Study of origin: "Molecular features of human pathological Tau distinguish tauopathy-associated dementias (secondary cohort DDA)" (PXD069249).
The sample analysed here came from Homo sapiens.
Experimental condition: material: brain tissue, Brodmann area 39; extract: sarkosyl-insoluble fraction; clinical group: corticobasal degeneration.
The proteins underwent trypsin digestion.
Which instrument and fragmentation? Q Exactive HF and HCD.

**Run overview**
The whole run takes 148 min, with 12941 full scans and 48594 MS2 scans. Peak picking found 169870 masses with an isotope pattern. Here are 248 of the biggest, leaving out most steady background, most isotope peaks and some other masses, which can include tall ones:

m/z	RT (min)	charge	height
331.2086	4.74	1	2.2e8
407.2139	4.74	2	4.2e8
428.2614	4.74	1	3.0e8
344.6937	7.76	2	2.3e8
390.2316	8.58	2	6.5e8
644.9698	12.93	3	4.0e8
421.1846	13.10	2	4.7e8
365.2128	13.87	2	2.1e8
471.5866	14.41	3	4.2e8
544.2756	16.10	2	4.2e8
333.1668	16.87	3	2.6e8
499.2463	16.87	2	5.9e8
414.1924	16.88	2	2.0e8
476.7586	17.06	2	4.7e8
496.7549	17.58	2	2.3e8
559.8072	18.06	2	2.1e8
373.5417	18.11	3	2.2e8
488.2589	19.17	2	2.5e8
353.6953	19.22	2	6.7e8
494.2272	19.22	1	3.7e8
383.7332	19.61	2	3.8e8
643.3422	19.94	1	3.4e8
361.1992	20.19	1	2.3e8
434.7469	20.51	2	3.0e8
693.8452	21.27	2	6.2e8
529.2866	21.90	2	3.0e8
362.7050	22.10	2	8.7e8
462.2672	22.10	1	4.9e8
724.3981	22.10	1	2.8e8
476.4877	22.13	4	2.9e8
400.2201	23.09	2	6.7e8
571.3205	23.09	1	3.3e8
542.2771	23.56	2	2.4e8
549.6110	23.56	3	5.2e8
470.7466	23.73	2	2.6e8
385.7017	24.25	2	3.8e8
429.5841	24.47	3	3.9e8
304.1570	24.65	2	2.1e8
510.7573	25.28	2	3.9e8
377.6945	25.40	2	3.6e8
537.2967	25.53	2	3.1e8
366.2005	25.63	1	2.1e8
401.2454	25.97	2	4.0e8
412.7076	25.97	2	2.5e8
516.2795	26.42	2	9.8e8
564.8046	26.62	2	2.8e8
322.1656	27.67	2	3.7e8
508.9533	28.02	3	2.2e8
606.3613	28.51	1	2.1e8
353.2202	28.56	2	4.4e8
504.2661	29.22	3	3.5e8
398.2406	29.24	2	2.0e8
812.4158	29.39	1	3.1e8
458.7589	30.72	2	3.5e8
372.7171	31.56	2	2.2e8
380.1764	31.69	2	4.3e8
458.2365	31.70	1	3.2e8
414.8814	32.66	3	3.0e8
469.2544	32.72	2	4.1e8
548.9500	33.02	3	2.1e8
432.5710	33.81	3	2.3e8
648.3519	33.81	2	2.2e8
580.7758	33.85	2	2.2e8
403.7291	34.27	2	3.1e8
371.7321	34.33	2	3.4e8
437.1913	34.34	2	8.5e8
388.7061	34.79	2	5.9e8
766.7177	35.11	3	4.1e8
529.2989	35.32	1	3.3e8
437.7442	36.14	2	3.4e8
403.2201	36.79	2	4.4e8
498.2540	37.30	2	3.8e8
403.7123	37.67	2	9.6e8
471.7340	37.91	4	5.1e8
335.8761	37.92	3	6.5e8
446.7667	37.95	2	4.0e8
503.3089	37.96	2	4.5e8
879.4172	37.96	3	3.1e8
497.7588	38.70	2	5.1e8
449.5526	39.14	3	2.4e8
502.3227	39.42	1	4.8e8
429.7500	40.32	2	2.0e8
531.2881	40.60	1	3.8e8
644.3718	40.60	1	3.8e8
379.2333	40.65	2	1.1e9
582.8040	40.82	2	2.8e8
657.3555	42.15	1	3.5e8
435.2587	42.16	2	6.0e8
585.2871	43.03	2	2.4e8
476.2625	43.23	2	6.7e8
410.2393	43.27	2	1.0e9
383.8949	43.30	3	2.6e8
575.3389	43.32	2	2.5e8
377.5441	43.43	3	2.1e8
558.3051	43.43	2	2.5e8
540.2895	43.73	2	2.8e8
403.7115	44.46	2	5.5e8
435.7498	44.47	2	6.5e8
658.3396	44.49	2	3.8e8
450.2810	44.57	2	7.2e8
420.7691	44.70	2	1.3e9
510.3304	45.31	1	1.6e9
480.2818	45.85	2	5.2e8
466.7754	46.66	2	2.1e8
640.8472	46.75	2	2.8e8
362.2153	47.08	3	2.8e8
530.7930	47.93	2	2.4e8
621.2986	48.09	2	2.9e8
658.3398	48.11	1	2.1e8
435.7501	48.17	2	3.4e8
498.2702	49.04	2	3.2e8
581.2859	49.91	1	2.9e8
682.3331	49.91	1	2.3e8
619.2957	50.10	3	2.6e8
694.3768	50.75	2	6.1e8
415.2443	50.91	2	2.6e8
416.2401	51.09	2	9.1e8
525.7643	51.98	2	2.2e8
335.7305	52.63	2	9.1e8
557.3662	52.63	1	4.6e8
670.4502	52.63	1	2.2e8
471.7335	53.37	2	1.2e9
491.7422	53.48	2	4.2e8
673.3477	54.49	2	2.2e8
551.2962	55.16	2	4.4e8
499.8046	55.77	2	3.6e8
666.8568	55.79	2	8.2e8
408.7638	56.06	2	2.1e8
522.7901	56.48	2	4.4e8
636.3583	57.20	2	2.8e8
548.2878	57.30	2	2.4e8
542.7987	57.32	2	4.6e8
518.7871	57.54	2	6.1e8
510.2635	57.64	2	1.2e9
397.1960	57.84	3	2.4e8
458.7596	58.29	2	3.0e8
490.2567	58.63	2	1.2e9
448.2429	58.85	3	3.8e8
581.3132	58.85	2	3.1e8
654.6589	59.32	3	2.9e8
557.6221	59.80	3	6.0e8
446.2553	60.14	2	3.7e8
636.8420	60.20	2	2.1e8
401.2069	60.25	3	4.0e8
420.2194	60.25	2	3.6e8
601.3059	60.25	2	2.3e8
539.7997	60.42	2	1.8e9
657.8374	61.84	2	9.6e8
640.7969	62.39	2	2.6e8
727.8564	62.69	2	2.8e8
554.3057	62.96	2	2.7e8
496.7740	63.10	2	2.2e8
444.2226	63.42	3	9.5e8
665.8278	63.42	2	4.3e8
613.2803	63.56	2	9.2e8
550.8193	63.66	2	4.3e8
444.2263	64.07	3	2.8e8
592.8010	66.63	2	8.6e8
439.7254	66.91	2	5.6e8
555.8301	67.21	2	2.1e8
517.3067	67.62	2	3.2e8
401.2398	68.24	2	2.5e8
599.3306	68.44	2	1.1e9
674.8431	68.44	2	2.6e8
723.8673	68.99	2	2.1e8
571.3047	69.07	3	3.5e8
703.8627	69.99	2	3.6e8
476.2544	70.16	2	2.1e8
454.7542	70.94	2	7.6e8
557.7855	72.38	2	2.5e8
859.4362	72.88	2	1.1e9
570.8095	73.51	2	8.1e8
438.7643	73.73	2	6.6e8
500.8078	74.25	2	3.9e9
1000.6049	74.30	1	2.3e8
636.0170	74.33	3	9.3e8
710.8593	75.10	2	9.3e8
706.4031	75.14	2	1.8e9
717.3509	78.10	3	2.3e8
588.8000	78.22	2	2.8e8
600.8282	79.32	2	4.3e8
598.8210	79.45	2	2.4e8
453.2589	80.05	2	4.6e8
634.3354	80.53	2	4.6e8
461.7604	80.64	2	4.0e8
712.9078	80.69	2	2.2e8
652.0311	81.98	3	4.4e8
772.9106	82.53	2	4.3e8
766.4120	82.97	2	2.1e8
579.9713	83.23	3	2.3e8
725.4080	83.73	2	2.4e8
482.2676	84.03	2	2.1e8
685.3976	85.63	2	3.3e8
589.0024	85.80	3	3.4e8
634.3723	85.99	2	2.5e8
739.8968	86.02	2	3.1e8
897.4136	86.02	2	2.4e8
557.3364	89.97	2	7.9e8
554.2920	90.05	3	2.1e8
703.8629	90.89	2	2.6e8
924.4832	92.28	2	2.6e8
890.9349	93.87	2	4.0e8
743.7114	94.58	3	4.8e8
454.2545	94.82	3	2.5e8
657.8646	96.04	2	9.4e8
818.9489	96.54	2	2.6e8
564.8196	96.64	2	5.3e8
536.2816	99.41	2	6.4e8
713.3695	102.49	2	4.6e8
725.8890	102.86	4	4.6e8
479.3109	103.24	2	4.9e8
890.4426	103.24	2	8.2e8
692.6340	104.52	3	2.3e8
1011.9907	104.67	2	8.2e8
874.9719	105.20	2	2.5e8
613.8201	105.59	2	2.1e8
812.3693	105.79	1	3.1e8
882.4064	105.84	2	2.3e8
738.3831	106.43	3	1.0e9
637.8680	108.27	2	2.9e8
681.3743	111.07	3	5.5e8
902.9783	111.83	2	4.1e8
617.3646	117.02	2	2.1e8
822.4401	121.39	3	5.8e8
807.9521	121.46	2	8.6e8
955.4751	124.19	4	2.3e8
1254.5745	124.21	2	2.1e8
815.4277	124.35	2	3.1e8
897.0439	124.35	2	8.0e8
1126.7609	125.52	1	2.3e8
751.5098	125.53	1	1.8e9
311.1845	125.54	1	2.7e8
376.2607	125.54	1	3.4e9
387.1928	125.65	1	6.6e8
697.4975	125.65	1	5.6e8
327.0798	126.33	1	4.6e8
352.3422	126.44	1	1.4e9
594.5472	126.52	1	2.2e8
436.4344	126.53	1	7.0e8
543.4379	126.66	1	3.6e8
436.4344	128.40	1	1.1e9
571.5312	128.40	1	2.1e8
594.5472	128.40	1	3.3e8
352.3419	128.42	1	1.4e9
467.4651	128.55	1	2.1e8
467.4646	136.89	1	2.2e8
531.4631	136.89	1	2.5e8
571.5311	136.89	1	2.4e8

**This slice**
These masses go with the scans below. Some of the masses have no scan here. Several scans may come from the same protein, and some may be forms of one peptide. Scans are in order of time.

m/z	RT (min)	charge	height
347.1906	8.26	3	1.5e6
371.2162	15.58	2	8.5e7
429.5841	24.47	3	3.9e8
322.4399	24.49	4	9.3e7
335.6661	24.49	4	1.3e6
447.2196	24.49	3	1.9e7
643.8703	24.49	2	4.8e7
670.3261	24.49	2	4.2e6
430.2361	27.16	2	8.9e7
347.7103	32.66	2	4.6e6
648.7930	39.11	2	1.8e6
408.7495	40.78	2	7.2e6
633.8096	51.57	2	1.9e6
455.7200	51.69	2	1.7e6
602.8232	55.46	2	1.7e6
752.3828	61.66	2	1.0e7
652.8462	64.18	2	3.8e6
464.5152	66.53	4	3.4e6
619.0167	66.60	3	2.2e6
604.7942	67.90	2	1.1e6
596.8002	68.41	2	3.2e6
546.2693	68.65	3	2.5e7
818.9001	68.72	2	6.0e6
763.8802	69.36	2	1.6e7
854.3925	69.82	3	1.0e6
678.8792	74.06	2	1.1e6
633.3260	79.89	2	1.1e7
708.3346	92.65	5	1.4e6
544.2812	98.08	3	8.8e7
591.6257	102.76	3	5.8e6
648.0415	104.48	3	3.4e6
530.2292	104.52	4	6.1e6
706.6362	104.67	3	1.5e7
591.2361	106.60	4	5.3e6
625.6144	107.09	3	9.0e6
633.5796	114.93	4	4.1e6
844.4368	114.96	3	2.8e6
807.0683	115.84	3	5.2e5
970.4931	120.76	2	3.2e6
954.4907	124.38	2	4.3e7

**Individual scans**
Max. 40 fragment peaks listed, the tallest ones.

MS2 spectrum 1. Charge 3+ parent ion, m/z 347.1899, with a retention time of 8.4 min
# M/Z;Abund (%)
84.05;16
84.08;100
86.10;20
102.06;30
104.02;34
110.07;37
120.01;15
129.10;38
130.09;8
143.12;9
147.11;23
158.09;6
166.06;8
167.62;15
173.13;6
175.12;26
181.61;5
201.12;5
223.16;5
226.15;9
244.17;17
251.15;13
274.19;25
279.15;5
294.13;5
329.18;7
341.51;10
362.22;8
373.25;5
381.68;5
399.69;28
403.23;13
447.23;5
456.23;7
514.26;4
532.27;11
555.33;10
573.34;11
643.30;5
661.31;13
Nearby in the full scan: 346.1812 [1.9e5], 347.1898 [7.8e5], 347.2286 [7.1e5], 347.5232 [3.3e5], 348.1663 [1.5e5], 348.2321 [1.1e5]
ID: KIHEEEVR [high]
Source protein: Glial fibrillary acidic protein (GFAP, P14136)
Explained peaks: 84.08 K-NH3 immonium, 110.07 H immonium, 102.06 E immonium, 399.69 y6++, 175.12 y1, 274.19 y2, 86.10 L/I immonium, 84.05 E-H2O immonium, 661.31 y5, 403.23 y3, 532.27 y4, 341.51 parent-NH3+++, 362.22 b3-NH3, 456.23 y7++, 158.09 y1-NH3, 181.61 b3-NH3++, 447.23 y7-H2O++, 643.30 y5-H2O, 514.26 y4-H2O

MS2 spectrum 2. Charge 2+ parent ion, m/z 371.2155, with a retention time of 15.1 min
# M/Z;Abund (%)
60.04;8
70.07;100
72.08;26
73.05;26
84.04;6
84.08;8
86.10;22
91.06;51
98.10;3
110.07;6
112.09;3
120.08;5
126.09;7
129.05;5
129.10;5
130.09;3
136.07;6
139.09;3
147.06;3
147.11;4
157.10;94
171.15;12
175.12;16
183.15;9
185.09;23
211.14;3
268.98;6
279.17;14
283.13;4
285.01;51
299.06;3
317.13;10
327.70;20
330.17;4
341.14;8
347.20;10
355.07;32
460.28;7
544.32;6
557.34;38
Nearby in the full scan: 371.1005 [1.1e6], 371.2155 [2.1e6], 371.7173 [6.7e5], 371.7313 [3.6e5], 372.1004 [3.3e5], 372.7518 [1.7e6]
ID: SPLTAPR [medium]
Source protein: Protein FAM181B (FAM181B, A6NEQ2), if the peptide is right
Explained peaks: 70.07 P immonium, 157.10 a2, 557.34 y5, 185.09 b2, 86.10 L/I immonium, 327.70 y6++, 175.12 y1, 279.17 y5++, 183.15 int. PL-CO, 60.04 a1, 211.14 int. PL, 112.09 R-NH3 immonium

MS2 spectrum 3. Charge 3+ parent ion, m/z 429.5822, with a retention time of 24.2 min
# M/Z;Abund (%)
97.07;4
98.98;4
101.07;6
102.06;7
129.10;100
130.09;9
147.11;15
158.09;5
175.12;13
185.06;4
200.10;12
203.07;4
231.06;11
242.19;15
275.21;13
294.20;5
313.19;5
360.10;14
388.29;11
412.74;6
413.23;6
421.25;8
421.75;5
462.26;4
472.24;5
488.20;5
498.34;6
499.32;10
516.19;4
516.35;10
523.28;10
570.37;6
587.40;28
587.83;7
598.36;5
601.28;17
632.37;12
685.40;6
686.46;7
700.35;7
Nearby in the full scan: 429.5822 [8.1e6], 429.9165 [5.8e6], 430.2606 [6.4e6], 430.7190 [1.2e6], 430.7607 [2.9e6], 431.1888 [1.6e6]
ID: LKDDEVAQLKK [high]
Source protein: L-lactate dehydrogenase B chain (LDHB, P07195)
Explained peaks: 129.10 y1-H2O, 601.28 b5, 242.19 b2, 147.11 y1, 360.10 int. DDE, 275.21 y2, 388.29 y3, 516.35 y4, 499.32 y4-NH3, 523.28 y9++, 130.09 y1-NH3, 102.06 E immonium, 700.35 b6, 686.46 y6, 101.07 Q immonium, 498.34 y4-H2O, 294.20 y5++, 472.24 b4, 488.20 int. KDDE, 313.19 int. AQL

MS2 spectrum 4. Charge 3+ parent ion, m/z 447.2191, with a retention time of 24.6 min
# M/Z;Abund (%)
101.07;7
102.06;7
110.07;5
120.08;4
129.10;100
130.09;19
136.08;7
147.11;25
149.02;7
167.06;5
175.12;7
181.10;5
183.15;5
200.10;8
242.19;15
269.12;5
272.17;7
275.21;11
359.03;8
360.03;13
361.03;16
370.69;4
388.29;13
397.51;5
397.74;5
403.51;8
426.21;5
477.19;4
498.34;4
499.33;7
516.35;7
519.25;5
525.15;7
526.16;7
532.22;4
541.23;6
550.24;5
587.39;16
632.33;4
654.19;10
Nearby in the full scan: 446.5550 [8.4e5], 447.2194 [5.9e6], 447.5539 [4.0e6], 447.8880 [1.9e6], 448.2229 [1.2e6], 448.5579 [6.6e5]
Relative to scan 3, this peptide measures about 52.91 Da heavier. Shared peaks include scan 3's b2, y1, y2, y3 and y4. Moved by the same mass: scan 3's b4 to 525.15, b5 to 654.19.
ID: LKDDEVAQLKK with an iron(III) ion in place of three protons (+52.911 Da) (unlocalised) [fairly high]
Source protein: L-lactate dehydrogenase B chain (LDHB, P07195)
Explained peaks: 129.10 y1-H2O, 147.11 y1, 130.09 y1-NH3, 587.39 y5, 242.19 b2, 388.29 y3, 275.21 y2, 654.19 b5, 499.33 y4-NH3, 525.15 b4, 516.35 y4, 102.06 E immonium, 101.07 Q immonium

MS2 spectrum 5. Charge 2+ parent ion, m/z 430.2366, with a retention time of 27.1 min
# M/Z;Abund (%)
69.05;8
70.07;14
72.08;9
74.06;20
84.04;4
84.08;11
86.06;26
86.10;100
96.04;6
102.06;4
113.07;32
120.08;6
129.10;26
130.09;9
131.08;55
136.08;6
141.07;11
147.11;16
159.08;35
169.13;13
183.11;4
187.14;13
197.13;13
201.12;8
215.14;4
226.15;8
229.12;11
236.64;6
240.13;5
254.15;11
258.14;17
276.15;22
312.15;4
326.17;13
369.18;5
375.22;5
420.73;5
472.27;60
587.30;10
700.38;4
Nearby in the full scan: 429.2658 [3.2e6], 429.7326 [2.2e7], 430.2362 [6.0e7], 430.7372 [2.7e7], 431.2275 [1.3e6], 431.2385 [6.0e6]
ID: GTLDPVEK with an M+1 precursor [fairly high]
Source protein: Heat shock cognate 71 kDa protein (HSPA8, P11142)
Explained peaks: 86.10 L/I immonium, 472.27 y4, 131.08 a2, 159.08 b2, 129.10 y1-H2O, 276.15 y2, 74.06 T immonium, 258.14 y2-H2O, 147.11 y1, 70.07 P immonium, 326.17 int. LDP, 169.13 int. PV-CO, 187.14 int. TL-CO, 197.13 int. PV, 229.12 int. LD, 84.08 K-NH3 immonium, 141.07 b2-H2O, 254.15 b3-H2O, 587.30 y5, 130.09 y1-NH3, 72.08 V immonium, 201.12 int. LD-CO, 236.64 y4++, 369.18 b4-H2O, 375.22 y3, 420.73 parent-H2O++, 84.04 E-H2O immonium, 102.06 E immonium, 312.15 int. DPV, 215.14 int. TL, 700.38 y6

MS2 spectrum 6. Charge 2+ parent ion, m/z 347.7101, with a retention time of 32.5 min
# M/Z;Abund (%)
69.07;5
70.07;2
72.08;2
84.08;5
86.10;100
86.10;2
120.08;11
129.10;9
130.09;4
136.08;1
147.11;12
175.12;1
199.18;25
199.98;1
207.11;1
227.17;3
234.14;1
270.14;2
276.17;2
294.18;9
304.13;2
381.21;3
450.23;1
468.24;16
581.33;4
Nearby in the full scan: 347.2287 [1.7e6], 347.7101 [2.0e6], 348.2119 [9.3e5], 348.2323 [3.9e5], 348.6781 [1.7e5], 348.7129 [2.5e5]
ID: LLPPASP [very low]; or LIPPASP [very low]; or ILPPASP [very low]
The sequence fits with Ile and with Leu.
Source protein: Telomere length regulation protein TEL2 homolog (TELO2, Q9Y4R8) (or a close relative), if the peptide is right
Explained peaks, assuming the first: 86.10 L/I immonium, 199.18 a2, 468.24 y5, 581.33 y6, 227.17 b2, 70.07 P immonium, 450.23 y5-H2O

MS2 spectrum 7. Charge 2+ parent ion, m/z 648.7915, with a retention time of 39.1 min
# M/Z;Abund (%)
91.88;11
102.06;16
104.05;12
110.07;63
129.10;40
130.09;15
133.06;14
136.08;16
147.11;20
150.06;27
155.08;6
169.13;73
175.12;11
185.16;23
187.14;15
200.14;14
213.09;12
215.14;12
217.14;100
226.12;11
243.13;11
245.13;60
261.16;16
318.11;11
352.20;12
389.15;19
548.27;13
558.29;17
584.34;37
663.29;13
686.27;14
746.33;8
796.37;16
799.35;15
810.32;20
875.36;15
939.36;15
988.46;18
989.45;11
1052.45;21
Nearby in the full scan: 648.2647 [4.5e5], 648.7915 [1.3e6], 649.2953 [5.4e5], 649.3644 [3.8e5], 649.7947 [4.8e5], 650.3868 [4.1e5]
ID: LMIEM[Oxidation]DGTENK [high]
Source protein: Alpha-enolase (ENO1, P06733)
Explained peaks: 217.14 a2, 245.13 b2, 129.10 y1-H2O, 1052.45 y9, 810.32 y7, 147.11 y1, 988.46 y9-CH4SO, 102.06 E immonium, 261.16 y2, 939.36 y8, 130.09 y1-NH3, 663.29 y6, 548.27 y5, 104.05 M immonium

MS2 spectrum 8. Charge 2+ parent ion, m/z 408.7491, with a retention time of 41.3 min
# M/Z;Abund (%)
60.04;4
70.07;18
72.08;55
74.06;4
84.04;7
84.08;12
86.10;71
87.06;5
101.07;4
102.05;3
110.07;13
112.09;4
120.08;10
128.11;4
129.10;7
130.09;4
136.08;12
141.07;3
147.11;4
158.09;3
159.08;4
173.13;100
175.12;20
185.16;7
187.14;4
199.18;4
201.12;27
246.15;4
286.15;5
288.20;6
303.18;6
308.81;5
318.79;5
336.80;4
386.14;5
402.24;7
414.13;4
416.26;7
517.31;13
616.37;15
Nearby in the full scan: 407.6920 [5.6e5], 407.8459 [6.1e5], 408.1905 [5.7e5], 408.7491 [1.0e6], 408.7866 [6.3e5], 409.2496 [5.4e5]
ID: SIVTLQR [high]
Source protein: Myelin P2 protein (PMP2, P02689)
Explained peaks: 173.13 a2, 86.10 L/I immonium, 72.08 V immonium, 201.12 b2, 175.12 y1, 616.37 y5, 517.31 y4, 84.04 Q-NH3 immonium, 416.26 y3, 303.18 y2, 286.15 y2-NH3, 101.07 Q immonium, 74.06 T immonium, 112.09 R-NH3 immonium, 60.04 a1, 158.09 y1-NH3

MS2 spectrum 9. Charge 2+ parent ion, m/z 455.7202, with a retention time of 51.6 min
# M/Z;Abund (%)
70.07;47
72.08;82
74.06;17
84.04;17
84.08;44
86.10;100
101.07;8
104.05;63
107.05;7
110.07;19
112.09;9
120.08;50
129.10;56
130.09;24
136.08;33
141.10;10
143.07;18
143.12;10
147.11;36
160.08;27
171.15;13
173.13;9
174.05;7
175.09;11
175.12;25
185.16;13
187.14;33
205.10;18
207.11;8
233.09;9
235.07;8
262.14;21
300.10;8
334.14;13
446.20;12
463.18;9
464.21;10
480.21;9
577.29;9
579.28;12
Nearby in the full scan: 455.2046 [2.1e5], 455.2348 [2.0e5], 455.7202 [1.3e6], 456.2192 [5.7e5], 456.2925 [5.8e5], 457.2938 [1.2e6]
ID: MTVVW[Dioxidation]DK [fairly high]
Source protein: Dihydropyrimidinase-related protein 1 (CRMP1, Q14194)
Explained peaks: 72.08 V immonium, 104.05 M immonium, 129.10 y1-H2O, 84.08 K-NH3 immonium, 147.11 y1, 130.09 y1-NH3, 262.14 y2, 205.10 a2, 74.06 T immonium, 579.28 y4, 480.21 y3, 463.18 y3-NH3, 233.09 b2

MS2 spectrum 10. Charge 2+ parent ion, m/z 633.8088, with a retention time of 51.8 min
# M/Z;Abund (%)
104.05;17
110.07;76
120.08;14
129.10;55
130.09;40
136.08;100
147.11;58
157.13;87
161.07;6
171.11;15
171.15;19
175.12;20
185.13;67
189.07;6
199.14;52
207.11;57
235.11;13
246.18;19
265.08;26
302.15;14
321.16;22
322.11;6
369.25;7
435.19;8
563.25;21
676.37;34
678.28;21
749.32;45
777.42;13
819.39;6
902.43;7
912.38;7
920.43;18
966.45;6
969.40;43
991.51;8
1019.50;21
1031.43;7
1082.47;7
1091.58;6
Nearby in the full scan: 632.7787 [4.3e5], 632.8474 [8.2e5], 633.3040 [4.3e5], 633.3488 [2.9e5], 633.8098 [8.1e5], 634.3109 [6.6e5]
ID: ALLGYADNQC[Propionamide]K [high]
Source protein: Glyoxalase domain-containing protein 4 (GLOD4, Q9HC38)
Explained peaks: 136.08 Y immonium, 157.13 a2, 185.13 b2, 147.11 y1, 207.11 int. YA-CO, 129.10 y1-H2O, 749.32 y6, 969.40 y8, 130.09 y1-NH3, 321.16 y2, 678.28 y5, 563.25 y4, 171.11 int. LG, 235.11 int. YA, 912.38 y7, 1082.47 y9

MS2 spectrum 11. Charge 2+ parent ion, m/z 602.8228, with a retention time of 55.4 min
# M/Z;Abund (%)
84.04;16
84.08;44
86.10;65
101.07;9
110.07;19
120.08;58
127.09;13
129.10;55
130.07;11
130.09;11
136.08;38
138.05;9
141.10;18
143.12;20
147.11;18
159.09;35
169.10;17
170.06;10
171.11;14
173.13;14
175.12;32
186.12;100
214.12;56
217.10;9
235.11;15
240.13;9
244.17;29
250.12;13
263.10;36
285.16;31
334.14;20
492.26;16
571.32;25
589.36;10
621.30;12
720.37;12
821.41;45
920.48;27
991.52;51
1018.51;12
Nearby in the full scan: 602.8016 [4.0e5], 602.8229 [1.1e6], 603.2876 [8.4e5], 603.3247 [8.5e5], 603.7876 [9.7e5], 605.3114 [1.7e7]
ID: NVAVTVEYGPR [high]
Source protein: Intercellular adhesion molecule 5 (ICAM5, Q9UMF0)
Explained peaks: 186.12 a2, 214.12 b2, 991.52 y9, 821.41 y7, 136.08 Y immonium, 175.12 y1, 285.16 b3, 920.48 y8, 492.26 y4, 84.04 E-H2O immonium, 621.30 y5, 720.37 y6

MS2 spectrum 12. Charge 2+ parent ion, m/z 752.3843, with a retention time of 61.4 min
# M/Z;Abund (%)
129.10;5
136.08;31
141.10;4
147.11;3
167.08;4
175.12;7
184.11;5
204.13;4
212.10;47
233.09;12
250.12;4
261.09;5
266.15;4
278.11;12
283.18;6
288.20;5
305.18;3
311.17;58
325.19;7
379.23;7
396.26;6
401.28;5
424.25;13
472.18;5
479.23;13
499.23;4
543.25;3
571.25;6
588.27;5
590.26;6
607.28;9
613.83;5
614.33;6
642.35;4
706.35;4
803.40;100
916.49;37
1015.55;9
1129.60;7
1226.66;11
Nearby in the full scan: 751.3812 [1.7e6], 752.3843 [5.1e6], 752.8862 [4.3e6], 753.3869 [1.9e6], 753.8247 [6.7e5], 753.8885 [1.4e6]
ID: YNPNVLPVQC[Propionamide]TGK [high]
Source protein: Sodium/potassium-transporting ATPase subunit beta-1 (ATP1B1, P05026)
Explained peaks: 803.40 y7, 311.17 int. PNV, 212.10 int. NP, 916.49 y8, 136.08 Y immonium, 424.25 int. PNVL, 479.23 y4, 278.11 b2, 1226.66 y11, 607.28 y5, 1015.55 y9, 325.19 int. PVQ, 1129.60 y10, 614.33 y11++ 13C, 590.26 y5-NH3, 571.25 b5-NH3, 261.09 b2-NH3, 184.11 int. NP-CO, 129.10 y1-H2O, 588.27 b5, 613.83 y11++, 472.18 b4-NH3, 204.13 y2, 706.35 y6, 499.23 int. PVQC[Propionamide], 250.12 a2, 147.11 y1, 305.18 y3

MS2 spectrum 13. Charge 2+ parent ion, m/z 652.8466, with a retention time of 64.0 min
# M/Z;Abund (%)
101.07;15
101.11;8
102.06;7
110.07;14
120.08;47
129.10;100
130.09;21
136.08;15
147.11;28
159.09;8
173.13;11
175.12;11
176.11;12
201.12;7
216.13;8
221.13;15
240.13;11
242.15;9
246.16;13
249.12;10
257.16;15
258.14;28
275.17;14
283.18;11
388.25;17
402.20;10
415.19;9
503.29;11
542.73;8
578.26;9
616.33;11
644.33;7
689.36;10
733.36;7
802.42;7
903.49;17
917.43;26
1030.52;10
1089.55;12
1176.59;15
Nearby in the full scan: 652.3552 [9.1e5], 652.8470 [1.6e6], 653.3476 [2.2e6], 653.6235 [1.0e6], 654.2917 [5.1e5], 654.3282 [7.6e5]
ID: KSADTLWDIQK [high]
Source protein: L-lactate dehydrogenase B chain (LDHB, P07195)
Explained peaks: 129.10 y1-H2O, 147.11 y1, 258.14 y2-NH3, 917.43 b8, 130.09 y1-NH3, 388.25 y3, 903.49 y7, 101.07 Q immonium, 257.16 y2-H2O, 1176.59 y10, 275.17 y2, 1089.55 y9, 503.29 y4, 616.33 b6, 689.36 y5, 402.20 b4, 1030.52 b9, 242.15 int. IQ, 415.19 int. LWD, 101.11 a1, 216.13 b2, 159.09 W immonium, 644.33 parent-NH3++

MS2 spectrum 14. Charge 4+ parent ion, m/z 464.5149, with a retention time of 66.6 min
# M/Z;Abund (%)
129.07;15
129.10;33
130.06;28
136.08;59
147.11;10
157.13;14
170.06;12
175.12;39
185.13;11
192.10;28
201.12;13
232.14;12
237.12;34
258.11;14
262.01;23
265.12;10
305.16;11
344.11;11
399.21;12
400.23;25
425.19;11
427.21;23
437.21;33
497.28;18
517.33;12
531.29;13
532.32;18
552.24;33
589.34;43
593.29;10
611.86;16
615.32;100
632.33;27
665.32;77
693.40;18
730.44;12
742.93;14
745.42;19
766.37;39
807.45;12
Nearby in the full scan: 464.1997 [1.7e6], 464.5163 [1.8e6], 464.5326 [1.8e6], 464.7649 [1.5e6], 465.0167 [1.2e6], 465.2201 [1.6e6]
ID: IGAEVYHNLKNVIKEK [fairly high]
Source protein: Alpha-enolase (ENO1, P06733)
Explained peaks: 136.08 Y immonium, 129.10 y1-H2O, 693.40 y11++, 611.86 y10++, 258.11 int. GAE, 742.93 y12++, 730.44 y6, 807.45 y13++, 517.33 y4, 147.11 y1
Probable co-eluting peptide: YTLDFDR (2+), giving 175.12 y1, 265.12 b2, 437.21 y3, 552.24 y4, 665.32 y5, 766.37 y6

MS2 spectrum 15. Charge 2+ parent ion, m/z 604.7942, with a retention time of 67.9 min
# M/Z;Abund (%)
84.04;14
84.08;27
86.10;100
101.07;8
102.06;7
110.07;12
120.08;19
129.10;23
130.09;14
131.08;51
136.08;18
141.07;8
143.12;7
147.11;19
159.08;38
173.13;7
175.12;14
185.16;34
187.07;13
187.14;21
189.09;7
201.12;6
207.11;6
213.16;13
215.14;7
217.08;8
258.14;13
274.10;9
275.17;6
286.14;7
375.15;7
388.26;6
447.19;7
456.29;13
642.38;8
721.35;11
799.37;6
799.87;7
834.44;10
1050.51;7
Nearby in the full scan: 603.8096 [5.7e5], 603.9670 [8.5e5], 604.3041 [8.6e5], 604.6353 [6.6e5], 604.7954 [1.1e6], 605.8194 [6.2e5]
Compared with scan 13, the neutral mass is about 96.10 Da lighter. Shared peaks include that scan's y1, y2 and y3.
ID: SADTLW[Dioxidation]DIQK [fairly high]
Source protein: L-lactate dehydrogenase B chain (LDHB, P07195)
Explained peaks: 86.10 L/I immonium, 131.08 a2, 159.08 b2, 84.08 K-NH3 immonium, 129.10 y1-H2O, 187.14 int. TL-CO, 147.11 y1, 130.09 y1-NH3, 84.04 Q-NH3 immonium, 258.14 y2-NH3, 187.07 int. AD, 721.35 y5, 834.44 y6, 274.10 b3, 217.08 int. DT, 101.07 Q immonium, 141.07 b2-H2O, 189.09 int. DT-CO, 1050.51 y8, 375.15 b4, 447.19 int. LW[Dioxidation]D, 215.14 int. TL, 275.17 y2, 388.26 y3

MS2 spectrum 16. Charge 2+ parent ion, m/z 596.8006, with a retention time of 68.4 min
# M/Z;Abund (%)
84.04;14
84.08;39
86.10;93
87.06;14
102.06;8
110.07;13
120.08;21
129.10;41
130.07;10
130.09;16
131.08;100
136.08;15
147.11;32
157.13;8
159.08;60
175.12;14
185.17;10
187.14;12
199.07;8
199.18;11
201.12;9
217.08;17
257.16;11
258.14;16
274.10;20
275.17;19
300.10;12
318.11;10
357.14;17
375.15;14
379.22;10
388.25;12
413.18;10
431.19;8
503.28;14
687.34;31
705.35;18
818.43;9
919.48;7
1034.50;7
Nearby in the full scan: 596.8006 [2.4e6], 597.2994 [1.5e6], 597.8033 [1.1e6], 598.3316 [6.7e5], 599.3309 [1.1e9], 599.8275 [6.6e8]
Against scan 15, the neutral mass is about 15.99 Da lighter. Recurring here: that scan's b2, b3, b4, y1, y2 and y3. Moved by the same mass: that scan's y5 to 705.35, y6 to 818.43, y8 to 1034.50.
ID: SADTLW[Oxidation]DIQK [fairly high]
Source protein: L-lactate dehydrogenase B chain (LDHB, P07195)
Explained peaks: 131.08 a2, 86.10 L/I immonium, 159.08 b2, 129.10 y1-H2O, 84.08 K-NH3 immonium, 147.11 y1, 687.34 y5-H2O, 274.10 b3, 275.17 y2, 705.35 y5, 357.14 b4-H2O, 217.08 int. DT, 130.09 y1-NH3, 258.14 y2-NH3, 375.15 b4, 84.04 Q-NH3 immonium, 503.28 y4, 388.25 y3, 257.16 y2-H2O, 318.11 int. W[Oxidation]D, 818.43 y6, 431.19 int. LW[Oxidation]D, 199.07 int. DT-H2O, 919.48 y7, 1034.50 y8

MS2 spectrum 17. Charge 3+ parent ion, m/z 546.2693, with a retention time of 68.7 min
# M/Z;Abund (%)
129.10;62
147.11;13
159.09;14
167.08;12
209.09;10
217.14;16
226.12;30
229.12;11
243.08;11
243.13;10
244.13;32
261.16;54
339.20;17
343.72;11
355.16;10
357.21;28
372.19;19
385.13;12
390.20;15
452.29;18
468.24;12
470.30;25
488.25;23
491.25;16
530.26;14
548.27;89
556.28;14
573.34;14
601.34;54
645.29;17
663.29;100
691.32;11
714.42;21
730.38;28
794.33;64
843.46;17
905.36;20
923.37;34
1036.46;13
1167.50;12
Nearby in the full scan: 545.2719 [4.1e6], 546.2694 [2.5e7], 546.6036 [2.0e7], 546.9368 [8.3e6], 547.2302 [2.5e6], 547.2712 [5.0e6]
Compared with scan 7, this peptide measures about 340.22 Da heavier. The peaks in common include scan 7's y1, y2, y5 and y6.
ID: IDKLMIEMDGTENK [high]
Source protein: Alpha-enolase (ENO1, P06733)
Explained peaks: 663.29 y6, 548.27 y5, 794.33 y7, 129.10 y1-H2O, 261.16 y2, 601.34 b5, 923.37 y8, 244.13 y2-NH3, 357.21 b3, 470.30 b4, 488.25 int. DKLM, 714.42 b6, 905.36 y8-H2O, 372.19 y3-H2O, 452.29 b4-H2O, 339.20 b3-H2O, 843.46 b7, 645.29 y6-H2O, 491.25 y4, 390.20 y3, 530.26 y5-H2O, 573.34 a5, 1036.46 y9, 147.11 y1, 1167.50 y10, 229.12 b2

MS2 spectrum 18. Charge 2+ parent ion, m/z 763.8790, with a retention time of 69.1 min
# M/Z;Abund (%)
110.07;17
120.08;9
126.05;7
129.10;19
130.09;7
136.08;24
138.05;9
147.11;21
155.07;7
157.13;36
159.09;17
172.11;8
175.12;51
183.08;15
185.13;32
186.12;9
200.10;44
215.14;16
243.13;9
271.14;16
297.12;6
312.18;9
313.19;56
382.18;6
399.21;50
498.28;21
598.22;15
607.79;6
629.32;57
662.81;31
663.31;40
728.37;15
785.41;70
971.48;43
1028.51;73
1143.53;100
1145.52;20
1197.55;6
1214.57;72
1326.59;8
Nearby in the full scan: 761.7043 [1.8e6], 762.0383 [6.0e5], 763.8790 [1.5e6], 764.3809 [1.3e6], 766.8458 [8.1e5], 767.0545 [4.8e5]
ID: LAQAN[Deamidated]GWGVMVSHR [low]
Source protein: Alpha-enolase (ENO1, P06733), if the peptide is right
Explained peaks: 1143.53 y10, 1028.51 y9, 1214.57 y11, 785.41 y7, 629.32 y5, 313.19 b3, 175.12 y1, 399.21 y3, 200.10 int. AQ, 971.48 y8, 663.31 y12-NH3++, 157.13 a2, 185.13 b2, 662.81 y12-H2O++, 498.28 y4, 159.09 W immonium, 110.07 H immonium, 271.14 int. AQA, 312.18 y2, 172.11 int. AQ-CO, 1197.55 y11-NH3, 382.18 y3-NH3, 607.79 y11++

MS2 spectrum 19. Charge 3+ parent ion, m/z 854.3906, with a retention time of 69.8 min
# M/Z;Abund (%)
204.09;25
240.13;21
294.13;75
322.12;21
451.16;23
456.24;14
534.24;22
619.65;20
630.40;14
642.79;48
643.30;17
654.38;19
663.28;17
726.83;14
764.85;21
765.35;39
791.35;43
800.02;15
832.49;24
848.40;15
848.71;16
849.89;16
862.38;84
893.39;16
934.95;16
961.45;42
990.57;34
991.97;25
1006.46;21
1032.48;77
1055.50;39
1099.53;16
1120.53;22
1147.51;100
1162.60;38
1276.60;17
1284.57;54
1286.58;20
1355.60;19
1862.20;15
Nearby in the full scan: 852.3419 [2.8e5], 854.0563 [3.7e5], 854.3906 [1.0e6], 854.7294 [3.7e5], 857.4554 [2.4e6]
ID: C[Propionamide]FEKNEAIQAAHDAVAQEGQC[Propionamide]R with an M+1 precursor [fairly high]
Source protein: Ubiquitin carboxyl-terminal hydrolase isozyme L1 (UCHL1, P09936)
Explained peaks: 1147.51 y10, 862.38 y7, 1032.48 y9, 294.13 a2, 1284.57 y11, 642.79 y11++, 791.35 y6, 961.45 y8, 1055.50 y19++, 765.35 b13++ 13C, 451.16 b3, 534.24 y4, 764.85 b13++, 322.12 b2, 1006.46 b8, 1355.60 y12, 663.28 y5, 1276.60 b11, 849.89 b15++, 893.39 b7

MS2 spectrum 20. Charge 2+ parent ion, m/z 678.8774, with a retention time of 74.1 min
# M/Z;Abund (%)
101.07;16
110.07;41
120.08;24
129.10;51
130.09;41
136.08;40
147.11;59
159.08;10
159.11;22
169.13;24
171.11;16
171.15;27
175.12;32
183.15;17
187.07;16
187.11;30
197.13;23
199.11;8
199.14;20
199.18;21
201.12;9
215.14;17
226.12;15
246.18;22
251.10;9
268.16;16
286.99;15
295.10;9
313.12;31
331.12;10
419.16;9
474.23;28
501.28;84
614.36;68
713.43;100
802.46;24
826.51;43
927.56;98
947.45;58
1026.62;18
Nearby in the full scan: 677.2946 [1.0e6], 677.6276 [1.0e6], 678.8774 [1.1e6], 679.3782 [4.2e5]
ID: ADGSVTLVLPQTR [high]
Source protein: Metallo-beta-lactamase domain-containing protein 1 (MBLAC1, A4D2B0)
Explained peaks: 713.43 y6, 927.56 y8, 501.28 y4, 614.36 y5, 826.51 y7, 175.12 y1, 313.12 b4-H2O, 187.11 int. SV, 197.13 int. TL-H2O, 159.11 int. SV-CO, 1026.62 y9, 215.14 int. TL, 101.07 Q immonium, 187.07 b2, 226.12 int. PQ, 159.08 a2, 331.12 b4, 201.12 int. VT

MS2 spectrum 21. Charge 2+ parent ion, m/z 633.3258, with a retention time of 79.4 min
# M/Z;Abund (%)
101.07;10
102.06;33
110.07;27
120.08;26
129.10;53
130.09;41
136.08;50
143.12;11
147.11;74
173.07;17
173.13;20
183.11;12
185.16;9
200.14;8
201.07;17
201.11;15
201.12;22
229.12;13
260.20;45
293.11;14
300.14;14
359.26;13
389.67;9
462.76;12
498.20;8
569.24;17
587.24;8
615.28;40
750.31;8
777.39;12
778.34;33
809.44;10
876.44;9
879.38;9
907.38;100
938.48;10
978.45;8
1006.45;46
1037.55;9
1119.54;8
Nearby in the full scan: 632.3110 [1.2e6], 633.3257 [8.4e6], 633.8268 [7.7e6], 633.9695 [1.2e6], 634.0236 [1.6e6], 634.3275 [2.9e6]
ID: not identified

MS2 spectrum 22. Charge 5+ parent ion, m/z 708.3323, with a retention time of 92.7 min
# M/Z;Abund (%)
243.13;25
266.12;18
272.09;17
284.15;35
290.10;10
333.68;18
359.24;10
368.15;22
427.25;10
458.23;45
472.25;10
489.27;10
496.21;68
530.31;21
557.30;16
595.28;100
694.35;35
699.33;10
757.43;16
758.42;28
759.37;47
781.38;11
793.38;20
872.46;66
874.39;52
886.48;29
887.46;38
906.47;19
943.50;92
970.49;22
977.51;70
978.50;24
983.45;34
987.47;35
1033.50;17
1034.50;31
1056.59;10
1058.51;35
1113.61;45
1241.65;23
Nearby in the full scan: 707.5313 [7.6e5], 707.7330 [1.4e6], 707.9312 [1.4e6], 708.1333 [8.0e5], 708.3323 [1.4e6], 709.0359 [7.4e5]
ID: M[Oxidation]EGGGKPNSSSNSRDDGNSVFPAKASATGAGPAAAEK with an M+1 precursor [very low]
Explained peaks: 943.50 y11, 872.46 y10, 874.39 b9, 472.25 y11++

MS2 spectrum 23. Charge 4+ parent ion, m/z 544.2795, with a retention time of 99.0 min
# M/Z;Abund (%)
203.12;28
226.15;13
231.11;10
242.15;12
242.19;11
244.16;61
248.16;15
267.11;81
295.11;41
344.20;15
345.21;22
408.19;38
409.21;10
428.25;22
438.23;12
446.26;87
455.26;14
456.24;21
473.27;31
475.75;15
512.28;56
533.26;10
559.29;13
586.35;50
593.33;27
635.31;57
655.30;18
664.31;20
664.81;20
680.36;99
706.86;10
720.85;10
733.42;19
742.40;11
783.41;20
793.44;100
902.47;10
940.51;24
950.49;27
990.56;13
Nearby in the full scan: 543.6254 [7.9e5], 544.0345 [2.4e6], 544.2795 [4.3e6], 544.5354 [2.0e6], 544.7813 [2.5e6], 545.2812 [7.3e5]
ID: LKGEMMDLQHGSLFLQTPK with an M+1 precursor [medium]; or LKGEMMDLQ[Deamidated]HGSLFLQTPK [very low]
The extra dalton could be deamidation or an isotope peak.
Source protein: L-lactate dehydrogenase B chain (LDHB, P07195)
Explained peaks, assuming the first: 244.16 y2, 586.35 y5, 473.27 y4, 345.21 y3, 428.25 b4, 456.24 y4-NH3, 664.31 b12++, 664.81 b12++ 13C, 733.42 y6, 655.30 b12-H2O++, 455.26 y4-H2O, 990.56 y9, 559.29 b5, 226.15 y2-H2O, 242.19 b2, 742.40 y13++, 720.85 b13++

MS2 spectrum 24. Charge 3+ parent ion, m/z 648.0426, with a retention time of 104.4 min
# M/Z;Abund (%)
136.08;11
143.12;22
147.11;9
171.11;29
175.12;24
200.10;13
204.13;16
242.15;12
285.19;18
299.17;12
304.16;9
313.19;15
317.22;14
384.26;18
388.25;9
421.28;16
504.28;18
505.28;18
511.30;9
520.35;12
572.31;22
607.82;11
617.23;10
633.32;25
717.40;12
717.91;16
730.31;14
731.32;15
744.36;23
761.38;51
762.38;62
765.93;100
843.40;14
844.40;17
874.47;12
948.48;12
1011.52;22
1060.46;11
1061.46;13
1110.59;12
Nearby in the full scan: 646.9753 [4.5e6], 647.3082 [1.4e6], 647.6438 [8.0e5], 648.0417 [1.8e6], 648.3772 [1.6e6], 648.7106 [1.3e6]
ID: VAAGLPPILVHTDAAQALGK [high]
Source protein: Selenocysteine lyase (SCLY, Q96I15)
Explained peaks: 765.93 y15++, 171.11 b2, 143.12 a2, 1011.52 y10, 421.28 int. LPPI, 204.13 y2, 717.91 y14++ 13C, 313.19 int. QAL, 317.22 y3, 200.10 int. AAG, 299.17 b4, 520.35 int. PPILV, 1110.59 y11, 242.15 b3, 874.47 y9, 717.40 y14++, 147.11 y1, 388.25 y4

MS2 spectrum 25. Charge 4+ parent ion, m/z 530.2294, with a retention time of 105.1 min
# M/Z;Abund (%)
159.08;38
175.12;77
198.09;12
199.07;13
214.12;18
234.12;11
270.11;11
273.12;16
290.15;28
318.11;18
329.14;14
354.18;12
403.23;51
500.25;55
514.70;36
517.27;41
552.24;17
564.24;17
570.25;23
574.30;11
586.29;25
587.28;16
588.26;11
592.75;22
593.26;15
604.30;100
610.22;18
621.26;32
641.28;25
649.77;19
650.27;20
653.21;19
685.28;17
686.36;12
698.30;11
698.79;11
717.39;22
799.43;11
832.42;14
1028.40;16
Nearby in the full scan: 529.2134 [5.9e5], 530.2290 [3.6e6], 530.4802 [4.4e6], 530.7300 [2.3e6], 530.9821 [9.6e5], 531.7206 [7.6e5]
ID: QGEQYM[Oxidation]NTRC[Propionamide]PAWC[Propionamide]DR with an M+2 precursor [low]
Source protein: Inositol polyphosphate-5-phosphatase A (INPP5A, Q14642), if the peptide is right
Explained peaks: 175.12 y1, 290.15 y2, 650.27 y4, 649.77 b10++, 273.12 y2-NH3, 698.30 b11++

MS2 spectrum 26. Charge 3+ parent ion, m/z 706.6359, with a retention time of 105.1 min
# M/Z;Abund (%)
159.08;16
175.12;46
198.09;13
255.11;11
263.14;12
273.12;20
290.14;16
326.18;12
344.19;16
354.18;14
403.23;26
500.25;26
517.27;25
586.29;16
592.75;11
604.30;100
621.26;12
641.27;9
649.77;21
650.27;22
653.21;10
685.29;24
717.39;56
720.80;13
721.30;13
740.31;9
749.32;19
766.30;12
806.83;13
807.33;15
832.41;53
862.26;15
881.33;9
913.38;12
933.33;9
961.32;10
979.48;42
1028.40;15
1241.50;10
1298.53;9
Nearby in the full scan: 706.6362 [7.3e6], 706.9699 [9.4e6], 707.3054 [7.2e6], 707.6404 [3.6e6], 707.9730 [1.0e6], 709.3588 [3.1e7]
ID: QGEQYM[Oxidation]NTRC[Propionamide]PAWC[Propionamide]DR with an M+2 precursor [medium]
Source protein: Inositol polyphosphate-5-phosphatase A (INPP5A, Q14642), if the peptide is right
Explained peaks: 175.12 y1, 650.27 y4, 649.77 b10++, 273.12 y2-NH3, 290.14 y2, 721.30 y5, 1298.53 b10

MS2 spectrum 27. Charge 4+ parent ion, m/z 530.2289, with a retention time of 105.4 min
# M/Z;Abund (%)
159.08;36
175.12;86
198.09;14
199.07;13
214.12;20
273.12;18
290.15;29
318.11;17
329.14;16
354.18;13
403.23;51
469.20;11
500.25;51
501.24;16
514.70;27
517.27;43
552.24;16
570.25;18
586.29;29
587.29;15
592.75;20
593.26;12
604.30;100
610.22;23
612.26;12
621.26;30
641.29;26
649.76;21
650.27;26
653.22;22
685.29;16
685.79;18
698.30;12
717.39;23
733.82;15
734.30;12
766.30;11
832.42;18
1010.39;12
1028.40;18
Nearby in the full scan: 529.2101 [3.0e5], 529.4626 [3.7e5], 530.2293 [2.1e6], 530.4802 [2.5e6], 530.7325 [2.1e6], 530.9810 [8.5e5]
ID: QGEQYM[Oxidation]NTRC[Propionamide]PAWC[Propionamide]DR with an M+2 precursor [very low]
Source protein: Inositol polyphosphate-5-phosphatase A (INPP5A, Q14642), if the peptide is right
Explained peaks: 175.12 y1, 290.15 y2, 650.27 y4, 649.76 b10++, 273.12 y2-NH3, 733.82 b12++, 698.30 b11++

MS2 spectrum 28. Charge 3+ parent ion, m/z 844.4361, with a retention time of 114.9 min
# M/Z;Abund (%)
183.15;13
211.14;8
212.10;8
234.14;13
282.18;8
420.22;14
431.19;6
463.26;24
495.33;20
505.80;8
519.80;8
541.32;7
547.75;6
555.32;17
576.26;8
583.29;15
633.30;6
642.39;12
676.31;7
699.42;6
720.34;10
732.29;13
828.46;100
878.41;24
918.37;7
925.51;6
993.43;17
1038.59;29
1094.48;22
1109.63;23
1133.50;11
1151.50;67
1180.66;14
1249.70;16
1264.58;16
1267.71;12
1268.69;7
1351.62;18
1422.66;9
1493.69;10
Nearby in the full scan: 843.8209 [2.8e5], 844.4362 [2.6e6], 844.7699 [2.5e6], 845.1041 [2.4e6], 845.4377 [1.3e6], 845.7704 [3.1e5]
ID: KGPLVFGEPIAASLGTDGTHYWSK [high]
Source protein: Dihydropyrimidinase-related protein 1 (CRMP1, Q14194)
Explained peaks: 828.46 b8, 1151.50 y10, 1038.59 b10, 878.41 y7, 463.26 b9++, 1109.63 b11, 1094.48 y9, 495.33 b5, 1351.62 y12, 555.32 b11++, 993.43 y8, 1249.70 b13-H2O, 1264.58 y11, 583.29 y4, 1180.66 b12, 420.22 y3, 183.15 int. PL-CO, 234.14 y2, 1267.71 b13, 642.39 b6, 1133.50 y10-H2O, 720.34 y5, 1493.69 y14, 1422.66 y13, 282.18 int. PIA, 519.80 b10++, 576.26 y10++, 211.14 int. PL, 676.31 y12++, 431.19 y7-NH3++, 547.75 y9++, 925.51 b9, 699.42 b7

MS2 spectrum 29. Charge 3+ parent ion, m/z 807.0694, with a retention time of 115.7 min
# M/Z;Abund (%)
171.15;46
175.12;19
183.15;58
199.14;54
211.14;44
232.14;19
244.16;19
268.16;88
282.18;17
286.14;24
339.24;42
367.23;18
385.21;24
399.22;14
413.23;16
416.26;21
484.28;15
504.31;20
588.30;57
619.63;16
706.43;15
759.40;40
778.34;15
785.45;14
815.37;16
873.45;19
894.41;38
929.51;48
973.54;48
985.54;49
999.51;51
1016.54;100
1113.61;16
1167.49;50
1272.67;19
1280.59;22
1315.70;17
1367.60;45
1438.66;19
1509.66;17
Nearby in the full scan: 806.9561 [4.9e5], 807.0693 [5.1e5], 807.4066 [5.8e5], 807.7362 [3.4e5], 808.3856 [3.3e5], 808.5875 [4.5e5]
ID: GPLVFGEPIAASLGTDGTHYW[Oxidation]SK [very low]
Source protein: Dihydropyrimidinase-related protein 1 (CRMP1, Q14194), if the peptide is right
Explained peaks: 268.16 b3, 1167.49 y10, 1367.60 y12, 339.24 a4, 894.41 y7, 1280.59 y11, 1438.66 y13, 367.23 b4, 282.18 int. PIA

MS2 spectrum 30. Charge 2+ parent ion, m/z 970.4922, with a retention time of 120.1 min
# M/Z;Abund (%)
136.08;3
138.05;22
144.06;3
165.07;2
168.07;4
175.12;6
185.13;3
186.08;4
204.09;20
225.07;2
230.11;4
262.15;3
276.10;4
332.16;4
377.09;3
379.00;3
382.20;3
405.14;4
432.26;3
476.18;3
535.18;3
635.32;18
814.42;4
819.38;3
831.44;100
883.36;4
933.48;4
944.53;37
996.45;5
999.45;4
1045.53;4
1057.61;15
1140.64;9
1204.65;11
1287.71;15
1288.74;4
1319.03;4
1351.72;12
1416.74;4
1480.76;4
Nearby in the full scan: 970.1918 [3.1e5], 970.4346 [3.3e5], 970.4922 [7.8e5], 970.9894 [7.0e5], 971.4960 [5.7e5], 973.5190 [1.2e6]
ID: LAM[Oxidation]QEFM[Oxidation]ILPVGAANFR [high]
Source protein: Alpha-enolase (ENO1, P06733)
Explained peaks: 831.44 y8, 944.53 y9, 635.32 y6, 1057.61 y10, 1287.71 y12-CH4SO, 1351.72 y12, 1204.65 y11, 1140.64 y11-CH4SO, 175.12 y1, 996.45 b8, 883.36 b7, 814.42 y8-NH3, 1480.76 y13, 276.10 int. M[Oxidation]Q, 332.16 b3, 405.14 int. M[Oxidation]QE, 1045.53 b9-CH4SO, 185.13 b2, 476.18 int. AM[Oxidation]QE

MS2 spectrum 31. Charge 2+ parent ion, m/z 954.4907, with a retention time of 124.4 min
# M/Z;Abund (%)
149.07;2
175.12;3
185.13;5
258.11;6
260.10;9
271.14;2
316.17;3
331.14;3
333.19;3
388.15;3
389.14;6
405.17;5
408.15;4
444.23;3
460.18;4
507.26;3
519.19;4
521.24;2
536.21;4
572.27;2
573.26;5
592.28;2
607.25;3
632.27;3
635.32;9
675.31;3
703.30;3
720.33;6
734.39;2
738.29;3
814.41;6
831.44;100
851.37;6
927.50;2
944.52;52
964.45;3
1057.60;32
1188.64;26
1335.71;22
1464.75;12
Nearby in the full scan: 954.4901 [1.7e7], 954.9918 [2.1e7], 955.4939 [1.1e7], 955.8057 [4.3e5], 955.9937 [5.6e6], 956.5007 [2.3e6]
Against scan 30, the neutral mass is about 32.00 Da lighter. Shared peaks include that scan's b2, y1, y6, y8, y9 and y10. Shifted by that mass: scan 30's b7 to 851.37, b8 to 964.45.
ID: LAMQEFMILPVGAANFR [fairly high]
Source protein: Alpha-enolase (ENO1, P06733)
Explained peaks: 831.44 y8, 944.52 y9, 1057.60 y10, 1188.64 y11, 1335.71 y12, 1464.75 y13, 260.10 int. MQ, 635.32 y6, 389.14 int. MQE, 258.11 int. QE, 814.41 y8-NH3, 851.37 b7, 720.33 b6, 405.17 int. QEF, 185.13 b2, 573.26 b5, 536.21 int. MQEF, 460.18 int. AMQE, 408.15 int. EFM, 507.26 y4, 703.30 b6-NH3, 964.45 b8, 331.14 int. AMQ, 175.12 y1, 316.17 b3, 927.50 y9-NH3, 734.39 y7

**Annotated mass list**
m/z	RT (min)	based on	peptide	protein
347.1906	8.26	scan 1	KIHEEEVR	GFAP
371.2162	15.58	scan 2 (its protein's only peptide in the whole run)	SPLTAPR (uncertain)	FAM181B, if the peptide is right (rests on one peptide)
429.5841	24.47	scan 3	LKDDEVAQLKK	LDHB
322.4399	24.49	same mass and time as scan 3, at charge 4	LKDDEVAQLKK	LDHB
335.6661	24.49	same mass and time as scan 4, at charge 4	LKDDEVAQLKK, carrying an iron(III) ion in place of three protons (+52.911 Da) at an undetermined site	LDHB
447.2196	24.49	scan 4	LKDDEVAQLKK and an iron(III) ion in place of three protons (+52.911 Da), position not fixed by the fragments	LDHB
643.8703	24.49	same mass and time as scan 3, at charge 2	LKDDEVAQLKK	LDHB
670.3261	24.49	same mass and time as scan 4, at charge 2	LKDDEVAQLKK with an iron(III) ion in place of three protons (+52.911 Da) (unlocalised)	LDHB
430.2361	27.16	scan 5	GTLDPVEK with an M+1 precursor	HSPA8
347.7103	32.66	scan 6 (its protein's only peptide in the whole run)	LLPPASP (only a guess)	TELO2 (or a close relative), if the peptide is right (rests on one peptide)
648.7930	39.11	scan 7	LMIEM[Oxidation]DGTENK	ENO1
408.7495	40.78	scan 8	SIVTLQR	PMP2
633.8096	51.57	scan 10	ALLGYADNQC[Propionamide]K	GLOD4
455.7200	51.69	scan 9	MTVVW[Dioxidation]DK	CRMP1
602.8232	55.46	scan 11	NVAVTVEYGPR	ICAM5
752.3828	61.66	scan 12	YNPNVLPVQC[Propionamide]TGK	ATP1B1
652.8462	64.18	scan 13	KSADTLWDIQK	LDHB
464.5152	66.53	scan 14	IGAEVYHNLKNVIKEK	ENO1
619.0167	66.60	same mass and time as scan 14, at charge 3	IGAEVYHNLKNVIKEK	ENO1
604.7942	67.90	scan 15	SADTLW[Dioxidation]DIQK	LDHB
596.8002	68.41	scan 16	SADTLW[Oxidation]DIQK	LDHB
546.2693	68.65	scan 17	IDKLMIEMDGTENK	ENO1
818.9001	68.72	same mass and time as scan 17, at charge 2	IDKLMIEMDGTENK	ENO1
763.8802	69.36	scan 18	LAQAN[Deamidated]GWGVMVSHR (only a guess)	ENO1, if the peptide is right
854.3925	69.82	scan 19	C[Propionamide]FEKNEAIQAAHDAVAQEGQC[Propionamide]R with an M+1 precursor	UCHL1
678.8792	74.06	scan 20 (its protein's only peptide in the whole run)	ADGSVTLVLPQTR	MBLAC1 (rests on one peptide)
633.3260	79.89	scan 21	unlabelled	-
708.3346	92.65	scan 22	M[Oxidation]EGGGKPNSSSNSRDDGNSVFPAKASATGAGPAAAEK with an M+1 precursor (only a guess)	-
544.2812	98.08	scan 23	LKGEMMDLQHGSLFLQTPK with an M+1 precursor (uncertain)	LDHB
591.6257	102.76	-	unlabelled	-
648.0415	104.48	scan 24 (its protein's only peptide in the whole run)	VAAGLPPILVHTDAAQALGK	SCLY (rests on one peptide)
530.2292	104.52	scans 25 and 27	QGEQYM[Oxidation]NTRC[Propionamide]PAWC[Propionamide]DR with an M+2 precursor (only a guess)	INPP5A, if the peptide is right
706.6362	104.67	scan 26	QGEQYM[Oxidation]NTRC[Propionamide]PAWC[Propionamide]DR with an M+2 precursor (uncertain)	INPP5A, if the peptide is right
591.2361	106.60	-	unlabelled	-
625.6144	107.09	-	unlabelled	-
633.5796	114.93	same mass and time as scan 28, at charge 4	KGPLVFGEPIAASLGTDGTHYWSK	CRMP1
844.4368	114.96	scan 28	KGPLVFGEPIAASLGTDGTHYWSK	CRMP1
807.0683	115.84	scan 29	GPLVFGEPIAASLGTDGTHYW[Oxidation]SK (only a guess)	CRMP1, if the peptide is right
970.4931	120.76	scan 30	LAM[Oxidation]QEFM[Oxidation]ILPVGAANFR	ENO1
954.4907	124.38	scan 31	LAMQEFMILPVGAANFR	ENO1

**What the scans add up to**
- Scans 3, 4, 13, 15, 16 and 23: 4 peptides of L-lactate dehydrogenase B chain (LDHB, P07195). These scans cover residues 59-77 and 309-329 of its 334 residues.
- Scans 7, 14, 17, 30 and 31: 4 peptides of Alpha-enolase (ENO1, P06733). These scans cover residues 90-103, 163-179 and 184-199 of its 434 residues. Scan 18 may belong here too.
- Scans 9 and 28: 2 peptides of Dihydropyrimidinase-related protein 1 (CRMP1, Q14194). These scans cover residues 270-293 and 362-368 of its 572 residues. Scan 29 may belong here too.